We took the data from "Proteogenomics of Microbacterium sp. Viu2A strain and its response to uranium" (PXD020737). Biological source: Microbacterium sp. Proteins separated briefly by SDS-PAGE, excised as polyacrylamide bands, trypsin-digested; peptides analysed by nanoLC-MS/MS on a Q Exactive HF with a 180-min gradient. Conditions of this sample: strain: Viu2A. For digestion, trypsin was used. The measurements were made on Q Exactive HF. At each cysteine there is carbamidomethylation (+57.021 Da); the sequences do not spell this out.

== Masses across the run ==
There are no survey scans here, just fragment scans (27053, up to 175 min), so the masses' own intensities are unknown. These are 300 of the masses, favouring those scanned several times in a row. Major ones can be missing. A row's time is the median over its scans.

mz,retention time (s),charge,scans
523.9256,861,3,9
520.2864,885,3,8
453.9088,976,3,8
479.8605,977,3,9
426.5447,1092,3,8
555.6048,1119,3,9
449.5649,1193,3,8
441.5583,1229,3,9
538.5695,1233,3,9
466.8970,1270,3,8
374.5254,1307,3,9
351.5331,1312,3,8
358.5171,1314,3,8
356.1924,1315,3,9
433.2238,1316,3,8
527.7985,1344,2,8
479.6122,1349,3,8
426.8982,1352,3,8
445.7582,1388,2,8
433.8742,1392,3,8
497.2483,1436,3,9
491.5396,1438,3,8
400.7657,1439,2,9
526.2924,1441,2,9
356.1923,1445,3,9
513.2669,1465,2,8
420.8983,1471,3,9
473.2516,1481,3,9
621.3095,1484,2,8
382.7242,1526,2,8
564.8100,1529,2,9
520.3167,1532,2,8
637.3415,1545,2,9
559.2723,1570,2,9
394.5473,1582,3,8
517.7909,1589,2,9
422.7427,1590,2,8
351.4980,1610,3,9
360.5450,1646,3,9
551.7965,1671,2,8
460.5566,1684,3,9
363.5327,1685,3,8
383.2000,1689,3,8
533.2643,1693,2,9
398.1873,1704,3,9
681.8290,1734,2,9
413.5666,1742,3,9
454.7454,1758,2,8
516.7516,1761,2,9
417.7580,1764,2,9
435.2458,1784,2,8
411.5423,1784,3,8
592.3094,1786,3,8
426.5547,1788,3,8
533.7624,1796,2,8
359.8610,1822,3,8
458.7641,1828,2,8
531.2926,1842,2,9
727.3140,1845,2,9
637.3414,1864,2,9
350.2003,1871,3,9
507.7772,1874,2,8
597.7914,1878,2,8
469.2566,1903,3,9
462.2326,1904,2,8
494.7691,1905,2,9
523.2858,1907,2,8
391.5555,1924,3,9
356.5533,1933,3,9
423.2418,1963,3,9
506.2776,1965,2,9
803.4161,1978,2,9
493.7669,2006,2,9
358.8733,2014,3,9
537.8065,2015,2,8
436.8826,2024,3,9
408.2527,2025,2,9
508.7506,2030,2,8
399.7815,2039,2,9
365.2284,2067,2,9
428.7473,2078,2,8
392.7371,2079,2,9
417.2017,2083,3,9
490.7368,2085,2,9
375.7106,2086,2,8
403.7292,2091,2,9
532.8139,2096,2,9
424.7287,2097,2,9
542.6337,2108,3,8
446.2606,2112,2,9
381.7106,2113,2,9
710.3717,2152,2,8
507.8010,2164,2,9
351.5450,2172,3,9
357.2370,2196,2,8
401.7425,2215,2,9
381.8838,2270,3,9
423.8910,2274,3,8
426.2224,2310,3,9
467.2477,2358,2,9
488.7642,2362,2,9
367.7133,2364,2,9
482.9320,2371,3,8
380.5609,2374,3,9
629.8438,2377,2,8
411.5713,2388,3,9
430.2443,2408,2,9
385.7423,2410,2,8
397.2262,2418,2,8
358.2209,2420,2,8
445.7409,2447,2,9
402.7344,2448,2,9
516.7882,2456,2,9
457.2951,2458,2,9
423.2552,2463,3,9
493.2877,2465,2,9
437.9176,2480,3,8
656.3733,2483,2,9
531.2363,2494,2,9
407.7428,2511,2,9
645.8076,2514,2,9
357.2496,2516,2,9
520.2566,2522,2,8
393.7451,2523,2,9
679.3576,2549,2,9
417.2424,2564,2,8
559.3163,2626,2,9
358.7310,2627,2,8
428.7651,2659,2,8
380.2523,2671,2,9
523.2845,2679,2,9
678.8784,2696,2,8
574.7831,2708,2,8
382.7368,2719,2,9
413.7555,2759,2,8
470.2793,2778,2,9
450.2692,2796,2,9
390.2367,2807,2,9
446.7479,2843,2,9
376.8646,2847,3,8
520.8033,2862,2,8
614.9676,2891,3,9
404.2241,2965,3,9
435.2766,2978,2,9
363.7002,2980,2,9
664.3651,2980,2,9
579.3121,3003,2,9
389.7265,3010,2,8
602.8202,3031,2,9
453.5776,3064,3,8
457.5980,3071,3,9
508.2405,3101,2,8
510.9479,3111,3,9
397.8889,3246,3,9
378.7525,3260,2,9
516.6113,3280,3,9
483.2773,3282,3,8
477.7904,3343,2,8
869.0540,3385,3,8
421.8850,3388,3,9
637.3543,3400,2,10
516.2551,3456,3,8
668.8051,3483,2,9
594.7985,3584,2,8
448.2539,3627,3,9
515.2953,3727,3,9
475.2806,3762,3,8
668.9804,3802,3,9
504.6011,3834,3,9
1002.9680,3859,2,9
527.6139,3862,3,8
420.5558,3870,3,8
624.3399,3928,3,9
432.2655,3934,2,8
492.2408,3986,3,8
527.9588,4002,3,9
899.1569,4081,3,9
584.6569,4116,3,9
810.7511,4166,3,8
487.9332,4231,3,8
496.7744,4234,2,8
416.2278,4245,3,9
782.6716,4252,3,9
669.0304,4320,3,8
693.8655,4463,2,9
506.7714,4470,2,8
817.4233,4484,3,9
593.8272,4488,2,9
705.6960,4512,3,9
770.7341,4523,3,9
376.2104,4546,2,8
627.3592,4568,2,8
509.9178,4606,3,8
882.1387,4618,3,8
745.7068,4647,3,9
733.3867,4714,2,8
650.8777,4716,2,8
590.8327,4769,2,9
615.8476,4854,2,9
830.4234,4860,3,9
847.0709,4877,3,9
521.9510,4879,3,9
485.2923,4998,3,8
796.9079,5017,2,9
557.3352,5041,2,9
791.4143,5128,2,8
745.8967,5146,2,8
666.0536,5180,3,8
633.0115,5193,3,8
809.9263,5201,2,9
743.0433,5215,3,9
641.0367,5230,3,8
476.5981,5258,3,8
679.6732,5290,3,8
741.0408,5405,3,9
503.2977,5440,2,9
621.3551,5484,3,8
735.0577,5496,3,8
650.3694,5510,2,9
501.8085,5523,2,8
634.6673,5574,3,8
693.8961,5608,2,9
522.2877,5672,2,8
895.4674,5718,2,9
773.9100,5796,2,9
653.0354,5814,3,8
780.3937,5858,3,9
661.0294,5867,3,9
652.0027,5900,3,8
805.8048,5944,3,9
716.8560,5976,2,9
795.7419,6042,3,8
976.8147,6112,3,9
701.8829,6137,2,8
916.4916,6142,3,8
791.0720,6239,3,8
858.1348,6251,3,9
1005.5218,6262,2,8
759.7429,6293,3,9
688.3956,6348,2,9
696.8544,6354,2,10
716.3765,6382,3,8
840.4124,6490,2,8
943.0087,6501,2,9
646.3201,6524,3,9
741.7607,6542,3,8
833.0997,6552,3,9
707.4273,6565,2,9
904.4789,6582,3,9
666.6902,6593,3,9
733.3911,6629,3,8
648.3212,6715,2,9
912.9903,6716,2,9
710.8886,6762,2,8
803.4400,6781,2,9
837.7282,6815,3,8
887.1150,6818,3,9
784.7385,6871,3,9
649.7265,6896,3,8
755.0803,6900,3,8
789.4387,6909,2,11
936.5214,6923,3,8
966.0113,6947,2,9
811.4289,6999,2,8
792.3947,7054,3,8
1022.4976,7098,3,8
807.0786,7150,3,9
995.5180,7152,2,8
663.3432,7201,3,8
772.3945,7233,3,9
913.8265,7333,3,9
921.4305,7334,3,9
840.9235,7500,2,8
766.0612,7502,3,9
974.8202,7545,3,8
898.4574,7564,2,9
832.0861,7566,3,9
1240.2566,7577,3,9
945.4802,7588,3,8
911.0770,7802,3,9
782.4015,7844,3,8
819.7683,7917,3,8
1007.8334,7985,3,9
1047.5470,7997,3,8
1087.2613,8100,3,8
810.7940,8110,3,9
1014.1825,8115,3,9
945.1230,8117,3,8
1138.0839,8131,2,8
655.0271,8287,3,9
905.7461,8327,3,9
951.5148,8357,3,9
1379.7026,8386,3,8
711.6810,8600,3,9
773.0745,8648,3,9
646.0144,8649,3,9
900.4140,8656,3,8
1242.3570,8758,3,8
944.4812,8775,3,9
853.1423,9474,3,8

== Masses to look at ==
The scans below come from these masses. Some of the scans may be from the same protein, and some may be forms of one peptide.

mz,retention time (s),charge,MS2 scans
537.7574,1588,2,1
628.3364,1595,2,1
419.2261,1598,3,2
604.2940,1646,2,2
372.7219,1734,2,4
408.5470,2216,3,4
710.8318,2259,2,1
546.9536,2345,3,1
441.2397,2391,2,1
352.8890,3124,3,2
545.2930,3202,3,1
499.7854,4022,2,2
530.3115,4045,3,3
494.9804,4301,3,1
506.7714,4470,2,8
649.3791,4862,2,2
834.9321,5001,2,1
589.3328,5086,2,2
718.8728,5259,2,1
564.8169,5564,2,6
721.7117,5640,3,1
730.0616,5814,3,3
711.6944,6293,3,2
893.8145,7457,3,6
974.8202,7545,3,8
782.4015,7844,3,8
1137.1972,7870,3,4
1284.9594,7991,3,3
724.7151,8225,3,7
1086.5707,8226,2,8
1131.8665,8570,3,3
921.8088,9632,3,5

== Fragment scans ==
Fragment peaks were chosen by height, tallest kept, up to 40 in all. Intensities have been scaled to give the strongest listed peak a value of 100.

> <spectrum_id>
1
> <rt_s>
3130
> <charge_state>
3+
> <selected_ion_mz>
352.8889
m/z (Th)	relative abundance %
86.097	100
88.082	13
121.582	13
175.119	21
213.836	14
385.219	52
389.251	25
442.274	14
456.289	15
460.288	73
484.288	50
Fragment assignments: 175.119 = y1 +R | 389.251 = y3 +TL | 460.288 = y4 +A | 385.219 = b3 +LRD | 484.288 = b4 +V | 442.274 = y4-H2O | 86.097 = Imm-L/I
Proposed peptide: LRDVIATLR
Estimated confidence: 0.99

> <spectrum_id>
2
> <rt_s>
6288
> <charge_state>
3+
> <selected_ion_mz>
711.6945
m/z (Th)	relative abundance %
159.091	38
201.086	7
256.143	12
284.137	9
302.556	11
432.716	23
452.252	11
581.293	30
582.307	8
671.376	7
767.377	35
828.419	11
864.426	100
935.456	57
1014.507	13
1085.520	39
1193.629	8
Fragment assignments: 452.252 = y4 | 581.293 = y5 +E | 767.377 = y6 +W | 864.426 = y7 +P | 432.716 = y7²⁺ | 935.456 = y8 +A | 828.419 = b7 | 1014.507 = b9 +AD | 1085.520 = b10 +A | 201.086 = internal AE | 256.143 = internal PW-CO | 284.137 = internal PW | 159.091 = Imm-W
Proposed peptide: AKELWAEADAIAPWEGTFK
Estimated confidence: 0.90

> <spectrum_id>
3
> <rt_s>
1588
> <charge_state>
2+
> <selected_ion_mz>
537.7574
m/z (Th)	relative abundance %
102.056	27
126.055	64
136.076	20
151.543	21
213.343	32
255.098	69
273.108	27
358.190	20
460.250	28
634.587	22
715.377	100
Fragment assignments: 460.250 = y4 | 715.377 = y7 +PSA | 358.190 = y7²⁺ | 273.108 = b2 +[+42.0106]-TE | 255.098 = b2-H2O | 102.056 = Imm-E
Proposed peptide: [+42.0106]-TESPSAPTSR
Estimated confidence: 0.90

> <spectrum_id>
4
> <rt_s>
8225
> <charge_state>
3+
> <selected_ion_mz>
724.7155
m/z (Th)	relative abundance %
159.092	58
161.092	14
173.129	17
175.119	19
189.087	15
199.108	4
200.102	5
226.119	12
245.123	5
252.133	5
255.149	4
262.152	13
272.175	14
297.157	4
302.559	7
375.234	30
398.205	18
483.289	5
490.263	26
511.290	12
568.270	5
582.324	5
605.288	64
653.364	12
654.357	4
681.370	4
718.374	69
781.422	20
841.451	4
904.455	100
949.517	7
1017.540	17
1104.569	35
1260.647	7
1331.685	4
Fragment assignments: 175.119 = y1 +R | 262.152 = y2 +S | 375.234 = y3 +L | 490.263 = y4 +D | 605.288 = y5 +D | 718.374 = y6 +L | 904.455 = y7 +W | 1017.540 = y8 +I | 1104.569 = y9 +S | 1331.685 = y12 +AGV | 189.087 = b2 +ST | 841.451 = b9 | 245.123 = y2-NH3 | 568.270 = b6-H2O | 161.092 = a2 | 199.108 = internal TP | 200.102 = internal AQ | 398.205 = internal PTAQ | 511.290 = internal PTAQL | 582.324 = internal PTAQLA | 159.092 = Imm-W
Proposed peptide: STPTAQLAAAGVSIWLDDLSR
Estimated confidence: 0.99

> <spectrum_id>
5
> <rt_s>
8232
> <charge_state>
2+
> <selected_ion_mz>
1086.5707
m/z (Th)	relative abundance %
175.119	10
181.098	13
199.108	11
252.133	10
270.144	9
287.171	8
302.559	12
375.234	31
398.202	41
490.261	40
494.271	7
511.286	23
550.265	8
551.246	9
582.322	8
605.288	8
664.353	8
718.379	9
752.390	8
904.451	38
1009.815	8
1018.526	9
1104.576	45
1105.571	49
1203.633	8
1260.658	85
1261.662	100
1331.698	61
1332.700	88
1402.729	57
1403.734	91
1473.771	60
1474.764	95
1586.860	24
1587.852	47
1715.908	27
Same neutral mass as scan 4, in a different charge state and at about the same time. Recurring here: that scan's y1, y3, y4, y5, y6, y7, y9 and y12.
Fragment assignments: 175.119 = y1 +R | 375.234 = y3 +LS | 490.261 = y4 +D | 605.288 = y5 +D | 718.379 = y6 +L | 904.451 = y7 +W | 1104.576 = y9 +SI | 1203.633 = y10 +V | 1260.658 = y11 +G | 1331.698 = y12 +A | 1402.729 = y13 +A | 1473.771 = y14 +A | 1586.860 = y15 +L | 752.390 = b8-H2O | 181.098 = internal TP-H2O | 199.108 = internal TP | 252.133 = internal PTA-H2O | 270.144 = internal PTA | 398.202 = internal PTAQ | 511.286 = internal PTAQL | 582.322 = internal PTAQLA | 1105.571 = y9 13C | 1261.662 = y11 13C | 1332.700 = y12 13C | 1403.734 = y13 13C | 1474.764 = y14 13C
Proposed peptide: STPTAQLAAAGVSIWLDDLSR
Estimated confidence: 0.99

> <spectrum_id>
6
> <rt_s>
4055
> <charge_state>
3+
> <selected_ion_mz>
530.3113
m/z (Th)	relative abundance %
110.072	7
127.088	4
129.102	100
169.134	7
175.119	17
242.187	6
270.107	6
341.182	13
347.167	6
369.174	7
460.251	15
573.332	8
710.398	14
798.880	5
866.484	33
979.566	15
Fragment assignments: 175.119 = y1 +R | 347.167 = y3 +GD | 460.251 = y4 +L | 573.332 = y5 +L | 710.398 = y6 +H | 866.484 = y8 +GV | 979.566 = y9 +I | 242.187 = b2 +LK | 270.107 = internal DGP | 369.174 = internal DGPV | 110.072 = Imm-H
Proposed peptide: LKDGPVIGVHLLGDR
Estimated confidence: 0.99

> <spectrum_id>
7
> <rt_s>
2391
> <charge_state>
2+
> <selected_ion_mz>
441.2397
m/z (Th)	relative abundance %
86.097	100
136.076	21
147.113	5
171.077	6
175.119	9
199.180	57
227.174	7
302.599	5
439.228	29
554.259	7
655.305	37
Fragment assignments: 175.119 = y1 +R | 439.228 = y3 +YT | 554.259 = y4 +D | 655.305 = y5 +T | 227.174 = b2 +LI | 199.180 = a2 | 86.097 = Imm-L/I | 136.076 = Imm-Y
Proposed peptide: LITDYTR
Estimated confidence: 0.99

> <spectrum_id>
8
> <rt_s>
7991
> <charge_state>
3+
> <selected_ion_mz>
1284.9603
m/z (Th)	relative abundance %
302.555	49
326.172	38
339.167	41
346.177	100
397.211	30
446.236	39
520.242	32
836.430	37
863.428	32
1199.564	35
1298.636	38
Fragment assignments: 446.236 = y5 | 836.430 = y8 +YNL | 1199.564 = y11 +AYE | 1298.636 = y12 +V | 863.428 = b8 | 346.177 = b3-H2O | 520.242 = b5-H2O | 326.172 = internal PEV | 397.211 = internal PEVA
Proposed peptide: VTYSSPEVASVGVTEAAAAAEHGADAIVAYEYNLAGNGK
Estimated confidence: 0.60

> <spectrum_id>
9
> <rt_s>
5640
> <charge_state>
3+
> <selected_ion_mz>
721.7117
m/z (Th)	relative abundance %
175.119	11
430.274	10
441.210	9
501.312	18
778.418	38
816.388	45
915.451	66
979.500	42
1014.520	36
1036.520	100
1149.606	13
Fragment assignments: 175.119 = y1 +R | 430.274 = y4 +AAL | 501.312 = y5 +A | 778.418 = y8 +GGY | 979.500 = y11 +GGS | 1036.520 = y12 +G | 1149.606 = y13 +L | 441.210 = b4 | 816.388 = b7 +FDI | 915.451 = b8 +V | 1014.520 = b9 +V
Proposed peptide: TTHTFDIVVLGGGSGGYAAALR
Estimated confidence: 0.90

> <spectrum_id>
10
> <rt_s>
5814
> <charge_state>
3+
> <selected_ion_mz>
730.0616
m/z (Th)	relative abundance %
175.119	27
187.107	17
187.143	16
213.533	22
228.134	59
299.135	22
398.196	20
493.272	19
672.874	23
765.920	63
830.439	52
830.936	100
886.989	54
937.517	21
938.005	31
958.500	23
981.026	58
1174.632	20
Fragment assignments: 175.119 = y1 +R | 672.874 = y14²⁺ | 765.920 = y16²⁺ +SV | 830.439 = y17²⁺ +E | 886.989 = y18²⁺ +L | 937.517 = y19²⁺ +T | 981.026 = y20²⁺ +S | 228.134 = b3 +GAV | 958.500 = y10-NH3 | 398.196 = b5-H2O | 187.107 = internal VS | 830.936 = y17²⁺ 13C
Proposed peptide: GAVSTLESVAQAVGGSSATALRR
Estimated confidence: 0.90

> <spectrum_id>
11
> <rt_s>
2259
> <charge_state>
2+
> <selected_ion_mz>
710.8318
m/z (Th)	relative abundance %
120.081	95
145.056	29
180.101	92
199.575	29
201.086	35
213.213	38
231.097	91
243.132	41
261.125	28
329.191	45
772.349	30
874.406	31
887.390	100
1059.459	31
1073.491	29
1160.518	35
Fragment assignments: 772.349 = b7 | 887.390 = b8 +D | 1059.459 = b10 +TA | 1160.518 = b11 +T | 243.132 = y2-H2O
Proposed peptide: NREAETADTATEL
Estimated confidence: 0.90

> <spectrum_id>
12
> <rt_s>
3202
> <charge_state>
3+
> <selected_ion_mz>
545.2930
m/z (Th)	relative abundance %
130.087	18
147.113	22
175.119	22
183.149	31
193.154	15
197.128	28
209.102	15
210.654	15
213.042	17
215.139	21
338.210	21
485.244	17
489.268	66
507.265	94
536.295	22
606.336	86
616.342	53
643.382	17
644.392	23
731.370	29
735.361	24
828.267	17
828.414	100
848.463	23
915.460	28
Fragment assignments: 175.119 = y1 +R | 616.342 = y6 | 731.370 = y7 +D | 828.414 = y8 +P | 915.460 = y9 +S | 209.102 = b2 +HA | 507.265 = b6 | 606.336 = b7 +V
Proposed peptide: HAGAAVVLSPDGDVVAR
Estimated confidence: 0.99

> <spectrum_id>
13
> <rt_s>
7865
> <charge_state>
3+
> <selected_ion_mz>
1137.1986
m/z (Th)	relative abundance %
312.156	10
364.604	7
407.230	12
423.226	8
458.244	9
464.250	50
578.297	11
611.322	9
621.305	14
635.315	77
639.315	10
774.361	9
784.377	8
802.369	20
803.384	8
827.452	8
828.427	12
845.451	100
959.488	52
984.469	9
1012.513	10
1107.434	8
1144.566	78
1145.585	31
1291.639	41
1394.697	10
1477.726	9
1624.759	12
Fragment assignments: 407.230 = y3 +PYK | 464.250 = y4 +G | 578.297 = y5 +N | 635.315 = y6 +G | 845.451 = y8 +PI | 423.226 = y8²⁺ | 959.488 = y9 +N | 1144.566 = y11 +GQ | 1291.639 = y12 +F | 1477.726 = y14 +DA | 1624.759 = y15 +M[+15.9949] | 639.315 = b6 | 802.369 = b7 +Y | 1012.513 = b9 +PL | 1394.697 = b13 | 828.427 = y8-NH3 | 621.305 = b6-H2O | 784.377 = b7-H2O | 611.322 = a6 | 312.156 = internal PDV
Proposed peptide: LGYSAFYPLPDVAFEDM[+15.9949]DAFGQNPIGNGPYK
Estimated confidence: 0.90

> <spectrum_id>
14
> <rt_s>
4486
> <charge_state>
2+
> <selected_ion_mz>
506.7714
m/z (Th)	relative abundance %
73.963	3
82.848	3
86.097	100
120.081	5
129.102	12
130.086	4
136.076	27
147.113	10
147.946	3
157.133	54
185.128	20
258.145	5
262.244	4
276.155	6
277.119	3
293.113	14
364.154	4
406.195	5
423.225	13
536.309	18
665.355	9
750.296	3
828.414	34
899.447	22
Fragment assignments: 147.113 = y1 +K | 276.155 = y2 +E | 423.225 = y3 +F | 536.309 = y4 +L | 665.355 = y5 +E | 828.414 = y6 +Y | 899.447 = y7 +A | 185.128 = b2 +LA | 129.102 = y1-H2O | 130.086 = y1-NH3 | 258.145 = y2-H2O | 406.195 = y3-NH3 | 157.133 = a2 | 277.119 = internal FE | 293.113 = internal YE | 86.097 = Imm-L/I | 120.081 = Imm-F | 136.076 = Imm-Y
Proposed peptide: LAYELFEK
Estimated confidence: 0.99

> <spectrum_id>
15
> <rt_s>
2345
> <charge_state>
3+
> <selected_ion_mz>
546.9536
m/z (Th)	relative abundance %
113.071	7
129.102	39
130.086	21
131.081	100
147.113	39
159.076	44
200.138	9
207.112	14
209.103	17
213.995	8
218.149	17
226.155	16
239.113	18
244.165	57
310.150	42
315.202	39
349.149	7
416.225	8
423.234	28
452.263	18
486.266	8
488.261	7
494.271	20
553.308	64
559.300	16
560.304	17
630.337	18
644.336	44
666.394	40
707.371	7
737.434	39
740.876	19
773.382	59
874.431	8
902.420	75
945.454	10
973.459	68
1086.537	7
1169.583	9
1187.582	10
Fragment assignments: 147.113 = y1 +K | 244.165 = y2 +P | 315.202 = y3 +A | 452.263 = y4 +H | 553.308 = y5 +T | 666.394 = y6 +L | 737.434 = y7 +A | 159.076 = b2 +SA | 416.225 = b4 +TR | 644.336 = b6 +ID | 773.382 = b7 +E | 902.420 = b8 +E | 973.459 = b9 +A | 1086.537 = b10 +L | 1187.582 = b11 +T | 129.102 = y1-H2O | 130.086 = y1-NH3 | 226.155 = y2-H2O | 1169.583 = b11-H2O | 131.081 = a2 | 874.431 = a8 | 209.103 = internal HA | 239.113 = internal TH | 310.150 = internal THA | 423.234 = internal ALTH | 486.266 = internal TRID
Proposed peptide: SATRIDEEALTHAPK
Estimated confidence: 0.99

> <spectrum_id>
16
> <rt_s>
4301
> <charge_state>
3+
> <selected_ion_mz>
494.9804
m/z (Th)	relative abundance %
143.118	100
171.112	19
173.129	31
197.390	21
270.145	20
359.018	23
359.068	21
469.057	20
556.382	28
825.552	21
Fragment assignments: 556.382 = y5 | 825.552 = y8 +GLV | 171.112 = b2 +GI | 143.118 = a2
Proposed peptide: GITVSTVGLVPAIKK
Estimated confidence: 0.60

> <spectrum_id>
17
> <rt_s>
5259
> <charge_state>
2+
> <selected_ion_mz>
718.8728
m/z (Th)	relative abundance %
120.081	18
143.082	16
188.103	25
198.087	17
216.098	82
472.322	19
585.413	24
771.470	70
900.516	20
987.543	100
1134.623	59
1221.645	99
Fragment assignments: 472.322 = y4 | 585.413 = y5 +L | 771.470 = y7 +GE | 900.516 = y8 +E | 987.543 = y9 +S | 1134.623 = y10 +F | 1221.645 = y11 +S | 216.098 = b2 +NT | 198.087 = b2-H2O | 188.103 = a2 | 120.081 = Imm-F
Proposed peptide: NTSFSEGELALLR
Estimated confidence: 0.99

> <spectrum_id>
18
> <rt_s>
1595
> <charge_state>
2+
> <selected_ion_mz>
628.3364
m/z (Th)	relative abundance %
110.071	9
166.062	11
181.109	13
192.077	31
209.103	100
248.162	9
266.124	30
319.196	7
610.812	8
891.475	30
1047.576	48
Fragment assignments: 248.162 = y2 +TK | 319.196 = y3 +A | 891.475 = y9 | 1047.576 = y11 +GV | 209.103 = b2 +AH | 266.124 = b3 +G | 181.109 = a2 | 110.071 = Imm-H
Proposed peptide: AHGVTLTDAAATK
Estimated confidence: 0.90

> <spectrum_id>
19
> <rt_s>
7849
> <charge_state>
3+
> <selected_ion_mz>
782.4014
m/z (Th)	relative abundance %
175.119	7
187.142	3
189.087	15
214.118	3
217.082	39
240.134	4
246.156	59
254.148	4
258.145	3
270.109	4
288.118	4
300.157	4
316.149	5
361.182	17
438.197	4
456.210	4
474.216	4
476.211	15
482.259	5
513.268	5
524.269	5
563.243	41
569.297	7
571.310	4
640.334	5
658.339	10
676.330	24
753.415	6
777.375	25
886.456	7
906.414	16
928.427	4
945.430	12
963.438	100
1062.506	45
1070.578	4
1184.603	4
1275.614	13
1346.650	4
Fragment assignments: 175.119 = y1 +R | 246.156 = y2 +A | 361.182 = y3 +D | 476.211 = y4 +D | 563.243 = y5 +S | 676.330 = y6 +L | 777.375 = y7 +T | 906.414 = y8 +E | 963.438 = y9 +G | 1062.506 = y10 +V | 1275.614 = y13 +GGV | 1346.650 = y14 +A | 217.082 = b2 +SE | 316.149 = b3 +V | 474.216 = b5 +GT | 658.339 = b7 +LA | 886.456 = b9 +ID | 1070.578 = b11 +LA | 1184.603 = b13 +GG | 945.430 = y9-H2O | 456.210 = b5-H2O | 569.297 = b6-H2O | 640.334 = b7-H2O | 753.415 = b8-H2O | 189.087 = a2 | 214.118 = internal GGV | 240.134 = internal VGT-H2O | 258.145 = internal VGT | 270.109 = internal GET-H2O | 288.118 = internal GET | 300.157 = internal AID
Proposed peptide: SEVGTLAIDLAGGVVGETLSDDAR
Estimated confidence: 0.99

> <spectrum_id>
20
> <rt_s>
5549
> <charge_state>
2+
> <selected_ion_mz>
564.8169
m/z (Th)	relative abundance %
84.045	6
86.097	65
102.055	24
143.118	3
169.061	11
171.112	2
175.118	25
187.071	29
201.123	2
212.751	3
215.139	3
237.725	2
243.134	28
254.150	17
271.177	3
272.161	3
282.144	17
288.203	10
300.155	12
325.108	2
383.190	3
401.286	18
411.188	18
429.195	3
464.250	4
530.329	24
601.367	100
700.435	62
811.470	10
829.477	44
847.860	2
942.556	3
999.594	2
Fragment assignments: 175.118 = y1 +R | 288.203 = y2 +L | 401.286 = y3 +L | 530.329 = y4 +E | 601.367 = y5 +A | 700.435 = y6 +V | 829.477 = y7 +E | 942.556 = y8 +L | 187.071 = b2 +EG | 300.155 = b3 +L | 429.195 = b4 +E | 271.177 = y2-NH3 | 811.470 = y7-H2O | 169.061 = b2-H2O | 282.144 = b3-H2O | 411.188 = b4-H2O | 102.055 = a1 | 272.161 = a3 | 143.118 = internal GL-CO | 171.112 = internal GL | 215.139 = internal LE-CO | 243.134 = internal LE | 84.045 = Imm-E-H2O | 86.097 = Imm-L/I
Proposed peptide: EGLEVAELLR
Estimated confidence: 0.99

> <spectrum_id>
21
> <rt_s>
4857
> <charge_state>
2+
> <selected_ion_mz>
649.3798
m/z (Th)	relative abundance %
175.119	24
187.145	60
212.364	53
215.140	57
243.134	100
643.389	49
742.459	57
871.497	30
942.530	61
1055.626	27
Fragment assignments: 175.119 = y1 +R | 643.389 = y6 | 742.459 = y7 +V | 871.497 = y8 +E | 942.530 = y9 +A | 1055.626 = y10 +L | 243.134 = b2 +IE | 215.140 = a2
Proposed peptide: IELAEVNAGIIR
Estimated confidence: 0.99

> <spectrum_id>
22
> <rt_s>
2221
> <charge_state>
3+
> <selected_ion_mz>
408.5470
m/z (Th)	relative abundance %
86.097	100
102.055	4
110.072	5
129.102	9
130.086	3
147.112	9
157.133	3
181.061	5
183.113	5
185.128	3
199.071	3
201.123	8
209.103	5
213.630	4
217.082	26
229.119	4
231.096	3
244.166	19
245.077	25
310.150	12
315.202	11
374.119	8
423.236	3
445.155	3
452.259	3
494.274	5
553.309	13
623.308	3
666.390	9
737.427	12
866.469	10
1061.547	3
Relative to scan 15, the neutral mass is about 415.22 Da lighter. Shared peaks include scan 15's y1, y2, y3, y4, y5, y6 and y7. Shifted by that mass: that scan's b6 to 229.119 (b2 here).
Fragment assignments: 147.112 = y1 +K | 244.166 = y2 +P | 315.202 = y3 +A | 452.259 = y4 +H | 553.309 = y5 +T | 666.390 = y6 +L | 737.427 = y7 +A | 866.469 = y8 +E | 229.119 = b2 +ID | 129.102 = y1-H2O | 130.086 = y1-NH3 | 201.123 = a2 | 157.133 = internal AL-CO | 185.128 = internal AL | 209.103 = internal HA | 217.082 = internal DE-CO | 245.077 = internal DE | 310.150 = internal THA | 374.119 = internal DEE | 423.236 = internal ALTH | 445.155 = internal DEEA | 86.097 = Imm-L/I | 102.055 = Imm-E | 110.072 = Imm-H
Proposed peptide: IDEEALTHAPK
Estimated confidence: 0.99

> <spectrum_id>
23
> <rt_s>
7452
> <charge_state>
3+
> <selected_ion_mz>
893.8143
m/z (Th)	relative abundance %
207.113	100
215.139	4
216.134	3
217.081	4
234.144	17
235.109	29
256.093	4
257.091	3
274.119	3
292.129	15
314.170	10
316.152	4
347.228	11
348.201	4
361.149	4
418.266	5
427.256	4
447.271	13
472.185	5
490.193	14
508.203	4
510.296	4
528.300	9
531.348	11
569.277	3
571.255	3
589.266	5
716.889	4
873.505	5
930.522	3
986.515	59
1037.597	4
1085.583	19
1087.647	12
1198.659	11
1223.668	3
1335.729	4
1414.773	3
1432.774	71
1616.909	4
Fragment assignments: 234.144 = y2 +SK | 347.228 = y3 +L | 418.266 = y4 +A | 531.348 = y5 +I | 986.515 = y9 | 1085.583 = y10 +V | 1198.659 = y11 +L | 1335.729 = y12 +H | 1432.774 = y13 +P | 716.889 = y13²⁺ | 1616.909 = y15 +AL | 235.109 = b2 +SF | 292.129 = b3 +G | 508.203 = b5 +SE | 216.134 = y2-H2O | 1414.773 = y13-H2O | 274.119 = b3-H2O | 361.149 = b4-H2O | 490.193 = b5-H2O | 589.266 = b6-H2O | 207.113 = a2 | 215.139 = internal TI | 217.081 = internal SE | 314.170 = internal IEA | 316.152 = internal SEV | 348.201 = internal LPH | 427.256 = internal IIEA | 447.271 = internal PHLV
Proposed peptide: SFGSEVTIIEALPHLVPNEDIALSK
Estimated confidence: 0.99

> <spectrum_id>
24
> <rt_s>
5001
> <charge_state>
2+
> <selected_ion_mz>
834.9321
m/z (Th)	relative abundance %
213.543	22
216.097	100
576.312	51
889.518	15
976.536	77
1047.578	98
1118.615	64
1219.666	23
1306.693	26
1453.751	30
Fragment assignments: 576.312 = y5 | 889.518 = y8 +TLV | 976.536 = y9 +S | 1047.578 = y10 +A | 1118.615 = y11 +A | 1219.666 = y12 +T | 1306.693 = y13 +S | 1453.751 = y14 +F | 216.097 = b2 +SQ
Proposed peptide: SQFSTAASTLVSSVQR
Estimated confidence: 0.99

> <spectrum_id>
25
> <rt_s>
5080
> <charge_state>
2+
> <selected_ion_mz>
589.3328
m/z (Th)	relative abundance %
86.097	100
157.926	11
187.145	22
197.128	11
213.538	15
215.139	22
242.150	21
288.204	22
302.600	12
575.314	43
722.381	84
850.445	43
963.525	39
Fragment assignments: 288.204 = y2 +LR | 575.314 = y5 +ASE | 722.381 = y6 +F | 850.445 = y7 +Q | 963.525 = y8 +L | 215.139 = b2 +LT | 197.128 = b2-H2O | 187.145 = a2 | 242.150 = internal LQ | 86.097 = Imm-L/I
Proposed peptide: LTLQFASELR
Estimated confidence: 0.99

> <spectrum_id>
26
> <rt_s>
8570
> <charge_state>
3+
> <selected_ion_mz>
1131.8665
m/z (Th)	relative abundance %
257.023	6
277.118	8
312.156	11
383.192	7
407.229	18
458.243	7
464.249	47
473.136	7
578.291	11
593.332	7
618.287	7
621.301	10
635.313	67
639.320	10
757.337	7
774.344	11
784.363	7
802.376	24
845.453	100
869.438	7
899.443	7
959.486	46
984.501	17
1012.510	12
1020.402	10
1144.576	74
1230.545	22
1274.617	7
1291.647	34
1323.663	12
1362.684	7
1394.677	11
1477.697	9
Against scan 13, this peptide measures about 16.00 Da lighter. Recurring here: that scan's y4, y5, y6, y8, y9, y11, y12 and y14.
Fragment assignments: 407.229 = y3 +PYK | 464.249 = y4 +G | 578.291 = y5 +N | 635.313 = y6 +G | 845.453 = y8 +PI | 959.486 = y9 +N | 1144.576 = y11 +GQ | 1291.647 = y12 +F | 1362.684 = y13 +A | 1477.697 = y14 +D | 639.320 = b6 | 802.376 = b7 +Y | 899.443 = b8 +P | 1012.510 = b9 +L | 1323.663 = b12 +PDV | 1394.677 = b13 +A | 618.287 = y6-NH3 | 1274.617 = y12-NH3 | 621.301 = b6-H2O | 784.363 = b7-H2O | 277.118 = internal FE | 312.156 = internal PDV | 383.192 = internal PDVA | 593.332 = internal PLPDVA
Proposed peptide: LGYSAFYPLPDVAFEDMDAFGQNPIGNGPYK
Estimated confidence: 0.99

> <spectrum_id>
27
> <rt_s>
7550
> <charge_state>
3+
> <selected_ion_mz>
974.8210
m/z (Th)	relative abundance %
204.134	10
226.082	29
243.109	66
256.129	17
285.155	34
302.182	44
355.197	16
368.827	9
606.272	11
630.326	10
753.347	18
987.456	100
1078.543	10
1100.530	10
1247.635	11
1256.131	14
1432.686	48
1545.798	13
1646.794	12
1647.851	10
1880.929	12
Fragment assignments: 204.134 = y2 +GK | 606.272 = y6 | 753.347 = y7 +F | 987.456 = y9 +PH | 1100.530 = y10 +L | 1432.686 = y13 +GQF | 1545.798 = y14 +I | 1646.794 = y15 +T | 1880.929 = y17 +SF | 1078.543 = y19²⁺ +FQ | 285.155 = b3 +AVN | 243.109 = internal NQ | 256.129 = internal PSA | 355.197 = internal PSAV | 630.326 = internal PSAVFQ
Proposed peptide: AVNQPSAVFQSFTIGQFLPHFSGEEGK
Estimated confidence: 0.90

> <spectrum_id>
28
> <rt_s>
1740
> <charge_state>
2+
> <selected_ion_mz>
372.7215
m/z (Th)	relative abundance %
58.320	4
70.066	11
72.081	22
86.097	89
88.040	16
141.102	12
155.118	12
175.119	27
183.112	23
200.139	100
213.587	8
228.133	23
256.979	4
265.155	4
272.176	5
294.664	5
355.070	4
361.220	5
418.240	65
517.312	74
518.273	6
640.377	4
Fragment assignments: 175.119 = y1 +R | 361.220 = y3 +SV | 418.240 = y4 +G | 517.312 = y5 +V | 228.133 = b2 +NL | 200.139 = a2 | 72.081 = Imm-V | 86.097 = Imm-L/I
Proposed peptide: NLVGSVR
Estimated confidence: 0.98

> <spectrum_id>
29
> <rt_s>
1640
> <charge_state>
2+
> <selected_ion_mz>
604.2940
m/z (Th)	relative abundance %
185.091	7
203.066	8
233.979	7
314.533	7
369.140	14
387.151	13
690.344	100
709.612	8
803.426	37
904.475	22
Fragment assignments: 690.344 = y6 | 803.426 = y7 +L | 904.475 = y8 +T | 203.066 = b2 +SD | 387.151 = b4-H2O | 185.091 = internal SP
Proposed peptide: SDTTLSPETTR
Estimated confidence: 0.90

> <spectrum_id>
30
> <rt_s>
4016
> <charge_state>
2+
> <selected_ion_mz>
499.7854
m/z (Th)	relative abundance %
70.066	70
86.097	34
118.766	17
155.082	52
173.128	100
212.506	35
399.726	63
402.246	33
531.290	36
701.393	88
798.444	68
Fragment assignments: 402.246 = y4 | 531.290 = y5 +E | 701.393 = y7 +GL | 798.444 = y8 +P | 399.726 = y8²⁺ | 173.128 = a2 | 155.082 = internal PG | 70.066 = Imm-P | 86.097 = Imm-L/I
Proposed peptide: SLPGLEIGGR
Estimated confidence: 0.90

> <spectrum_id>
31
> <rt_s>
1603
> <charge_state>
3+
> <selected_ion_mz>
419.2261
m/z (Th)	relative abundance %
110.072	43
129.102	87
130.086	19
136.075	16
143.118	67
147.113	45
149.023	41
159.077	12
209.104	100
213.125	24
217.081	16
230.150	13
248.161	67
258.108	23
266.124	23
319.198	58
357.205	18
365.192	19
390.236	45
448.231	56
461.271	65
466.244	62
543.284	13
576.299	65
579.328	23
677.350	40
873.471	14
The same neutral mass as scan 18, at another charge and at about the same time. Recurring here: scan 18's b2, b3, y2 and y3.
Fragment assignments: 147.113 = y1 +K | 248.161 = y2 +T | 319.198 = y3 +A | 390.236 = y4 +A | 461.271 = y5 +A | 576.299 = y6 +D | 677.350 = y7 +T | 209.104 = b2 +AH | 266.124 = b3 +G | 365.192 = b4 +V | 466.244 = b5 +T | 579.328 = b6 +L | 129.102 = y1-H2O | 130.086 = y1-NH3 | 230.150 = y2-H2O | 873.471 = y9-H2O | 448.231 = b5-H2O | 217.081 = internal TD | 258.108 = internal DAA | 110.072 = Imm-H
Proposed peptide: AHGVTLTDAAATK
Estimated confidence: 0.99

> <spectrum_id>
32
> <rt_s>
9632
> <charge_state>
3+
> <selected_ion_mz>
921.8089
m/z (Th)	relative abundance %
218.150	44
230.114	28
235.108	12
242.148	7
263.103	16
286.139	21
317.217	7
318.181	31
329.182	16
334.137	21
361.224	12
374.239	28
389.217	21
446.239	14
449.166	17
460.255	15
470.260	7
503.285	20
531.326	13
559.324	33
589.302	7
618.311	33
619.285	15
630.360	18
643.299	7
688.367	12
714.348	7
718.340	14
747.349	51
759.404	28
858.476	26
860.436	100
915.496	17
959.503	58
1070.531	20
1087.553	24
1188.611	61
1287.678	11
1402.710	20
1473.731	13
Fragment assignments: 218.150 = y2 +AK | 317.217 = y3 +V | 374.239 = y4 +G | 503.285 = y5 +E | 618.311 = y6 +D | 747.349 = y7 +E | 860.436 = y8 +L | 959.503 = y9 +V | 1087.553 = y10 +Q | 1188.611 = y11 +T | 1287.678 = y12 +V | 1402.710 = y13 +D | 1473.731 = y14 +A | 318.181 = b3 +AVF | 389.217 = b4 +A | 446.239 = b5 +G | 559.324 = b6 +L | 630.360 = b7 +A | 759.404 = b8 +E | 858.476 = b9 +V | 915.496 = b10 +G | 1070.531 = y10-NH3 | 361.224 = a4 | 531.326 = a6 | 230.114 = internal TQ | 235.108 = internal DF-CO | 242.148 = internal AGL | 263.103 = internal DF | 286.139 = internal EVG | 329.182 = internal VTQ | 334.137 = internal DFA | 449.166 = internal DFAD | 470.260 = internal QVLE
Proposed peptide: AVFAGLAEVGIDFADVTQVLEDEGVAK
Estimated confidence: 0.99

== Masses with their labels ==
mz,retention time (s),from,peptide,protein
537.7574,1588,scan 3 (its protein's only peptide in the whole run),[+42.0106]-TESPSAPTSR,lepB (rests on one peptide)
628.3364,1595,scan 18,AHGVTLTDAAATK,erpA
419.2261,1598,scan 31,AHGVTLTDAAATK,erpA
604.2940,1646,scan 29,SDTTLSPETTR,erpA
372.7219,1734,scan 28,NLVGSVR,phosphoserine transaminase (A0AAD3ZZJ2)
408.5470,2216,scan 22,IDEEALTHAPK,serA
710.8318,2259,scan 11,NREAETADTATEL,Htaa domain-containing protein (A0AAD3X0I5)
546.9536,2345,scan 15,SATRIDEEALTHAPK,serA
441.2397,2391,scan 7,LITDYTR,F0F1 ATP synthase subunit gamma (A0ACD4B256)
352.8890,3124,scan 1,LRDVIATLR,Uncharacterized protein (A0A4Y4B9C3)
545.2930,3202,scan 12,HAGAAVVLSPDGDVVAR,Asparaginase (A0ACD4B1W9)
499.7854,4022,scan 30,SLPGLEIGGR,pdhD
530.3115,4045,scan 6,LKDGPVIGVHLLGDR,pdhD
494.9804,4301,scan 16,GITVSTVGLVPAIKK (uncertain),"rlmN, if the peptide is right"
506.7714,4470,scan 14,LAYELFEK,tal
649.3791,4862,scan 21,IELAEVNAGIIR,L-lactate dehydrogenase (A0ACD4BB00)
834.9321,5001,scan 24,SQFSTAASTLVSSVQR,Uncharacterized protein (A0A4Y4B9C3)
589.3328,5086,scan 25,LTLQFASELR,Uncharacterized protein (A0A4Y4B6C6)
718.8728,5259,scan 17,NTSFSEGELALLR,L-lactate dehydrogenase (A0ACD4BB00)
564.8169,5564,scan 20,EGLEVAELLR,F0F1 ATP synthase subunit gamma (A0ACD4B256)
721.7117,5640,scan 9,TTHTFDIVVLGGGSGGYAAALR,pdhD
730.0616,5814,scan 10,GAVSTLESVAQAVGGSSATALRR,Uncharacterized protein (A0A4Y4B9C3)
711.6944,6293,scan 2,AKELWAEADAIAPWEGTFK,ABC transporter substrate-binding protein (A0AAD3ZZA7)
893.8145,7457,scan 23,SFGSEVTIIEALPHLVPNEDIALSK,pdhD
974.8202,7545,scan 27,AVNQPSAVFQSFTIGQFLPHFSGEEGK,ABC transporter substrate-binding protein (A0AAD3ZZA7)
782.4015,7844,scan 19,SEVGTLAIDLAGGVVGETLSDDAR,F0F1 ATP synthase subunit B (A0ACD4B1V9)
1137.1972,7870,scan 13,LGYSAFYPLPDVAFEDM[+15.9949]DAFGQNPIGNGPYK,ABC transporter substrate-binding protein (A0AAD3ZZA7)
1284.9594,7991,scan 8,VTYSSPEVASVGVTEAAAAAEHGADAIVAYEYNLAGNGK (uncertain),"pdhD, if the peptide is right"
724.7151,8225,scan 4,STPTAQLAAAGVSIWLDDLSR,tal
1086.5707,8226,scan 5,STPTAQLAAAGVSIWLDDLSR,tal
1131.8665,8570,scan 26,LGYSAFYPLPDVAFEDMDAFGQNPIGNGPYK,ABC transporter substrate-binding protein (A0AAD3ZZA7)
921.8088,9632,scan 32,AVFAGLAEVGIDFADVTQVLEDEGVAK,tal

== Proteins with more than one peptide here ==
- Scans 1, 10 and 24: 3 peptides of Uncharacterized protein (MLI01_22840, A0A4Y4B9C3, Microbacterium maritypicum). These scans cover residues 58-66, 81-103 and 115-130 of its 147 residues.
- Scans 2, 13, 26 and 27: 3 peptides of ABC transporter substrate-binding protein (F6W70_05415, A0AAD3ZZA7, Microbacterium maritypicum). These scans cover residues 190-220, 294-320 and 375-393 of its 550 residues.
- Scans 4, 5, 14 and 32: 3 peptides of Transaldolase (tal, A0ACD4BAX5, Microbacterium maritypicum). These scans cover residues 2-22, 239-246 and 324-350 of its 370 residues.
- Scans 6, 9, 23 and 30: 4 peptides of Dihydrolipoyl dehydrogenase (pdhD, A0A4Y4B627, Microbacterium maritypicum). These scans cover residues 2-23, 145-154, 189-213 and 393-407 of its 457 residues. Scan 8 may belong here too.
- Scans 7 and 20: 2 peptides of F0F1 ATP synthase subunit gamma (NMQ05_10725, A0ACD4B256, Microbacterium maritypicum). These scans cover residues 99-108 and 265-271 of its 298 residues.
- Scans 15 and 22: 2 peptides of Phosphoglycerate dehydrogenase (serA, A0ACD4B1K4, Microbacterium maritypicum). These scans cover residues 51-65 of its 534 residues.
- Scans 17 and 21: 2 peptides of L-lactate dehydrogenase (NMQ05_08265, A0ACD4BB00, Microbacterium maritypicum). These scans cover residues 93-104 and 290-302 of its 317 residues.
- Scans 18, 29 and 31: 2 peptides of Iron-sulfur cluster insertion protein ErpA (erpA, A0ACD4BA84, Microbacterium maritypicum). These scans cover residues 2-25 of its 120 residues.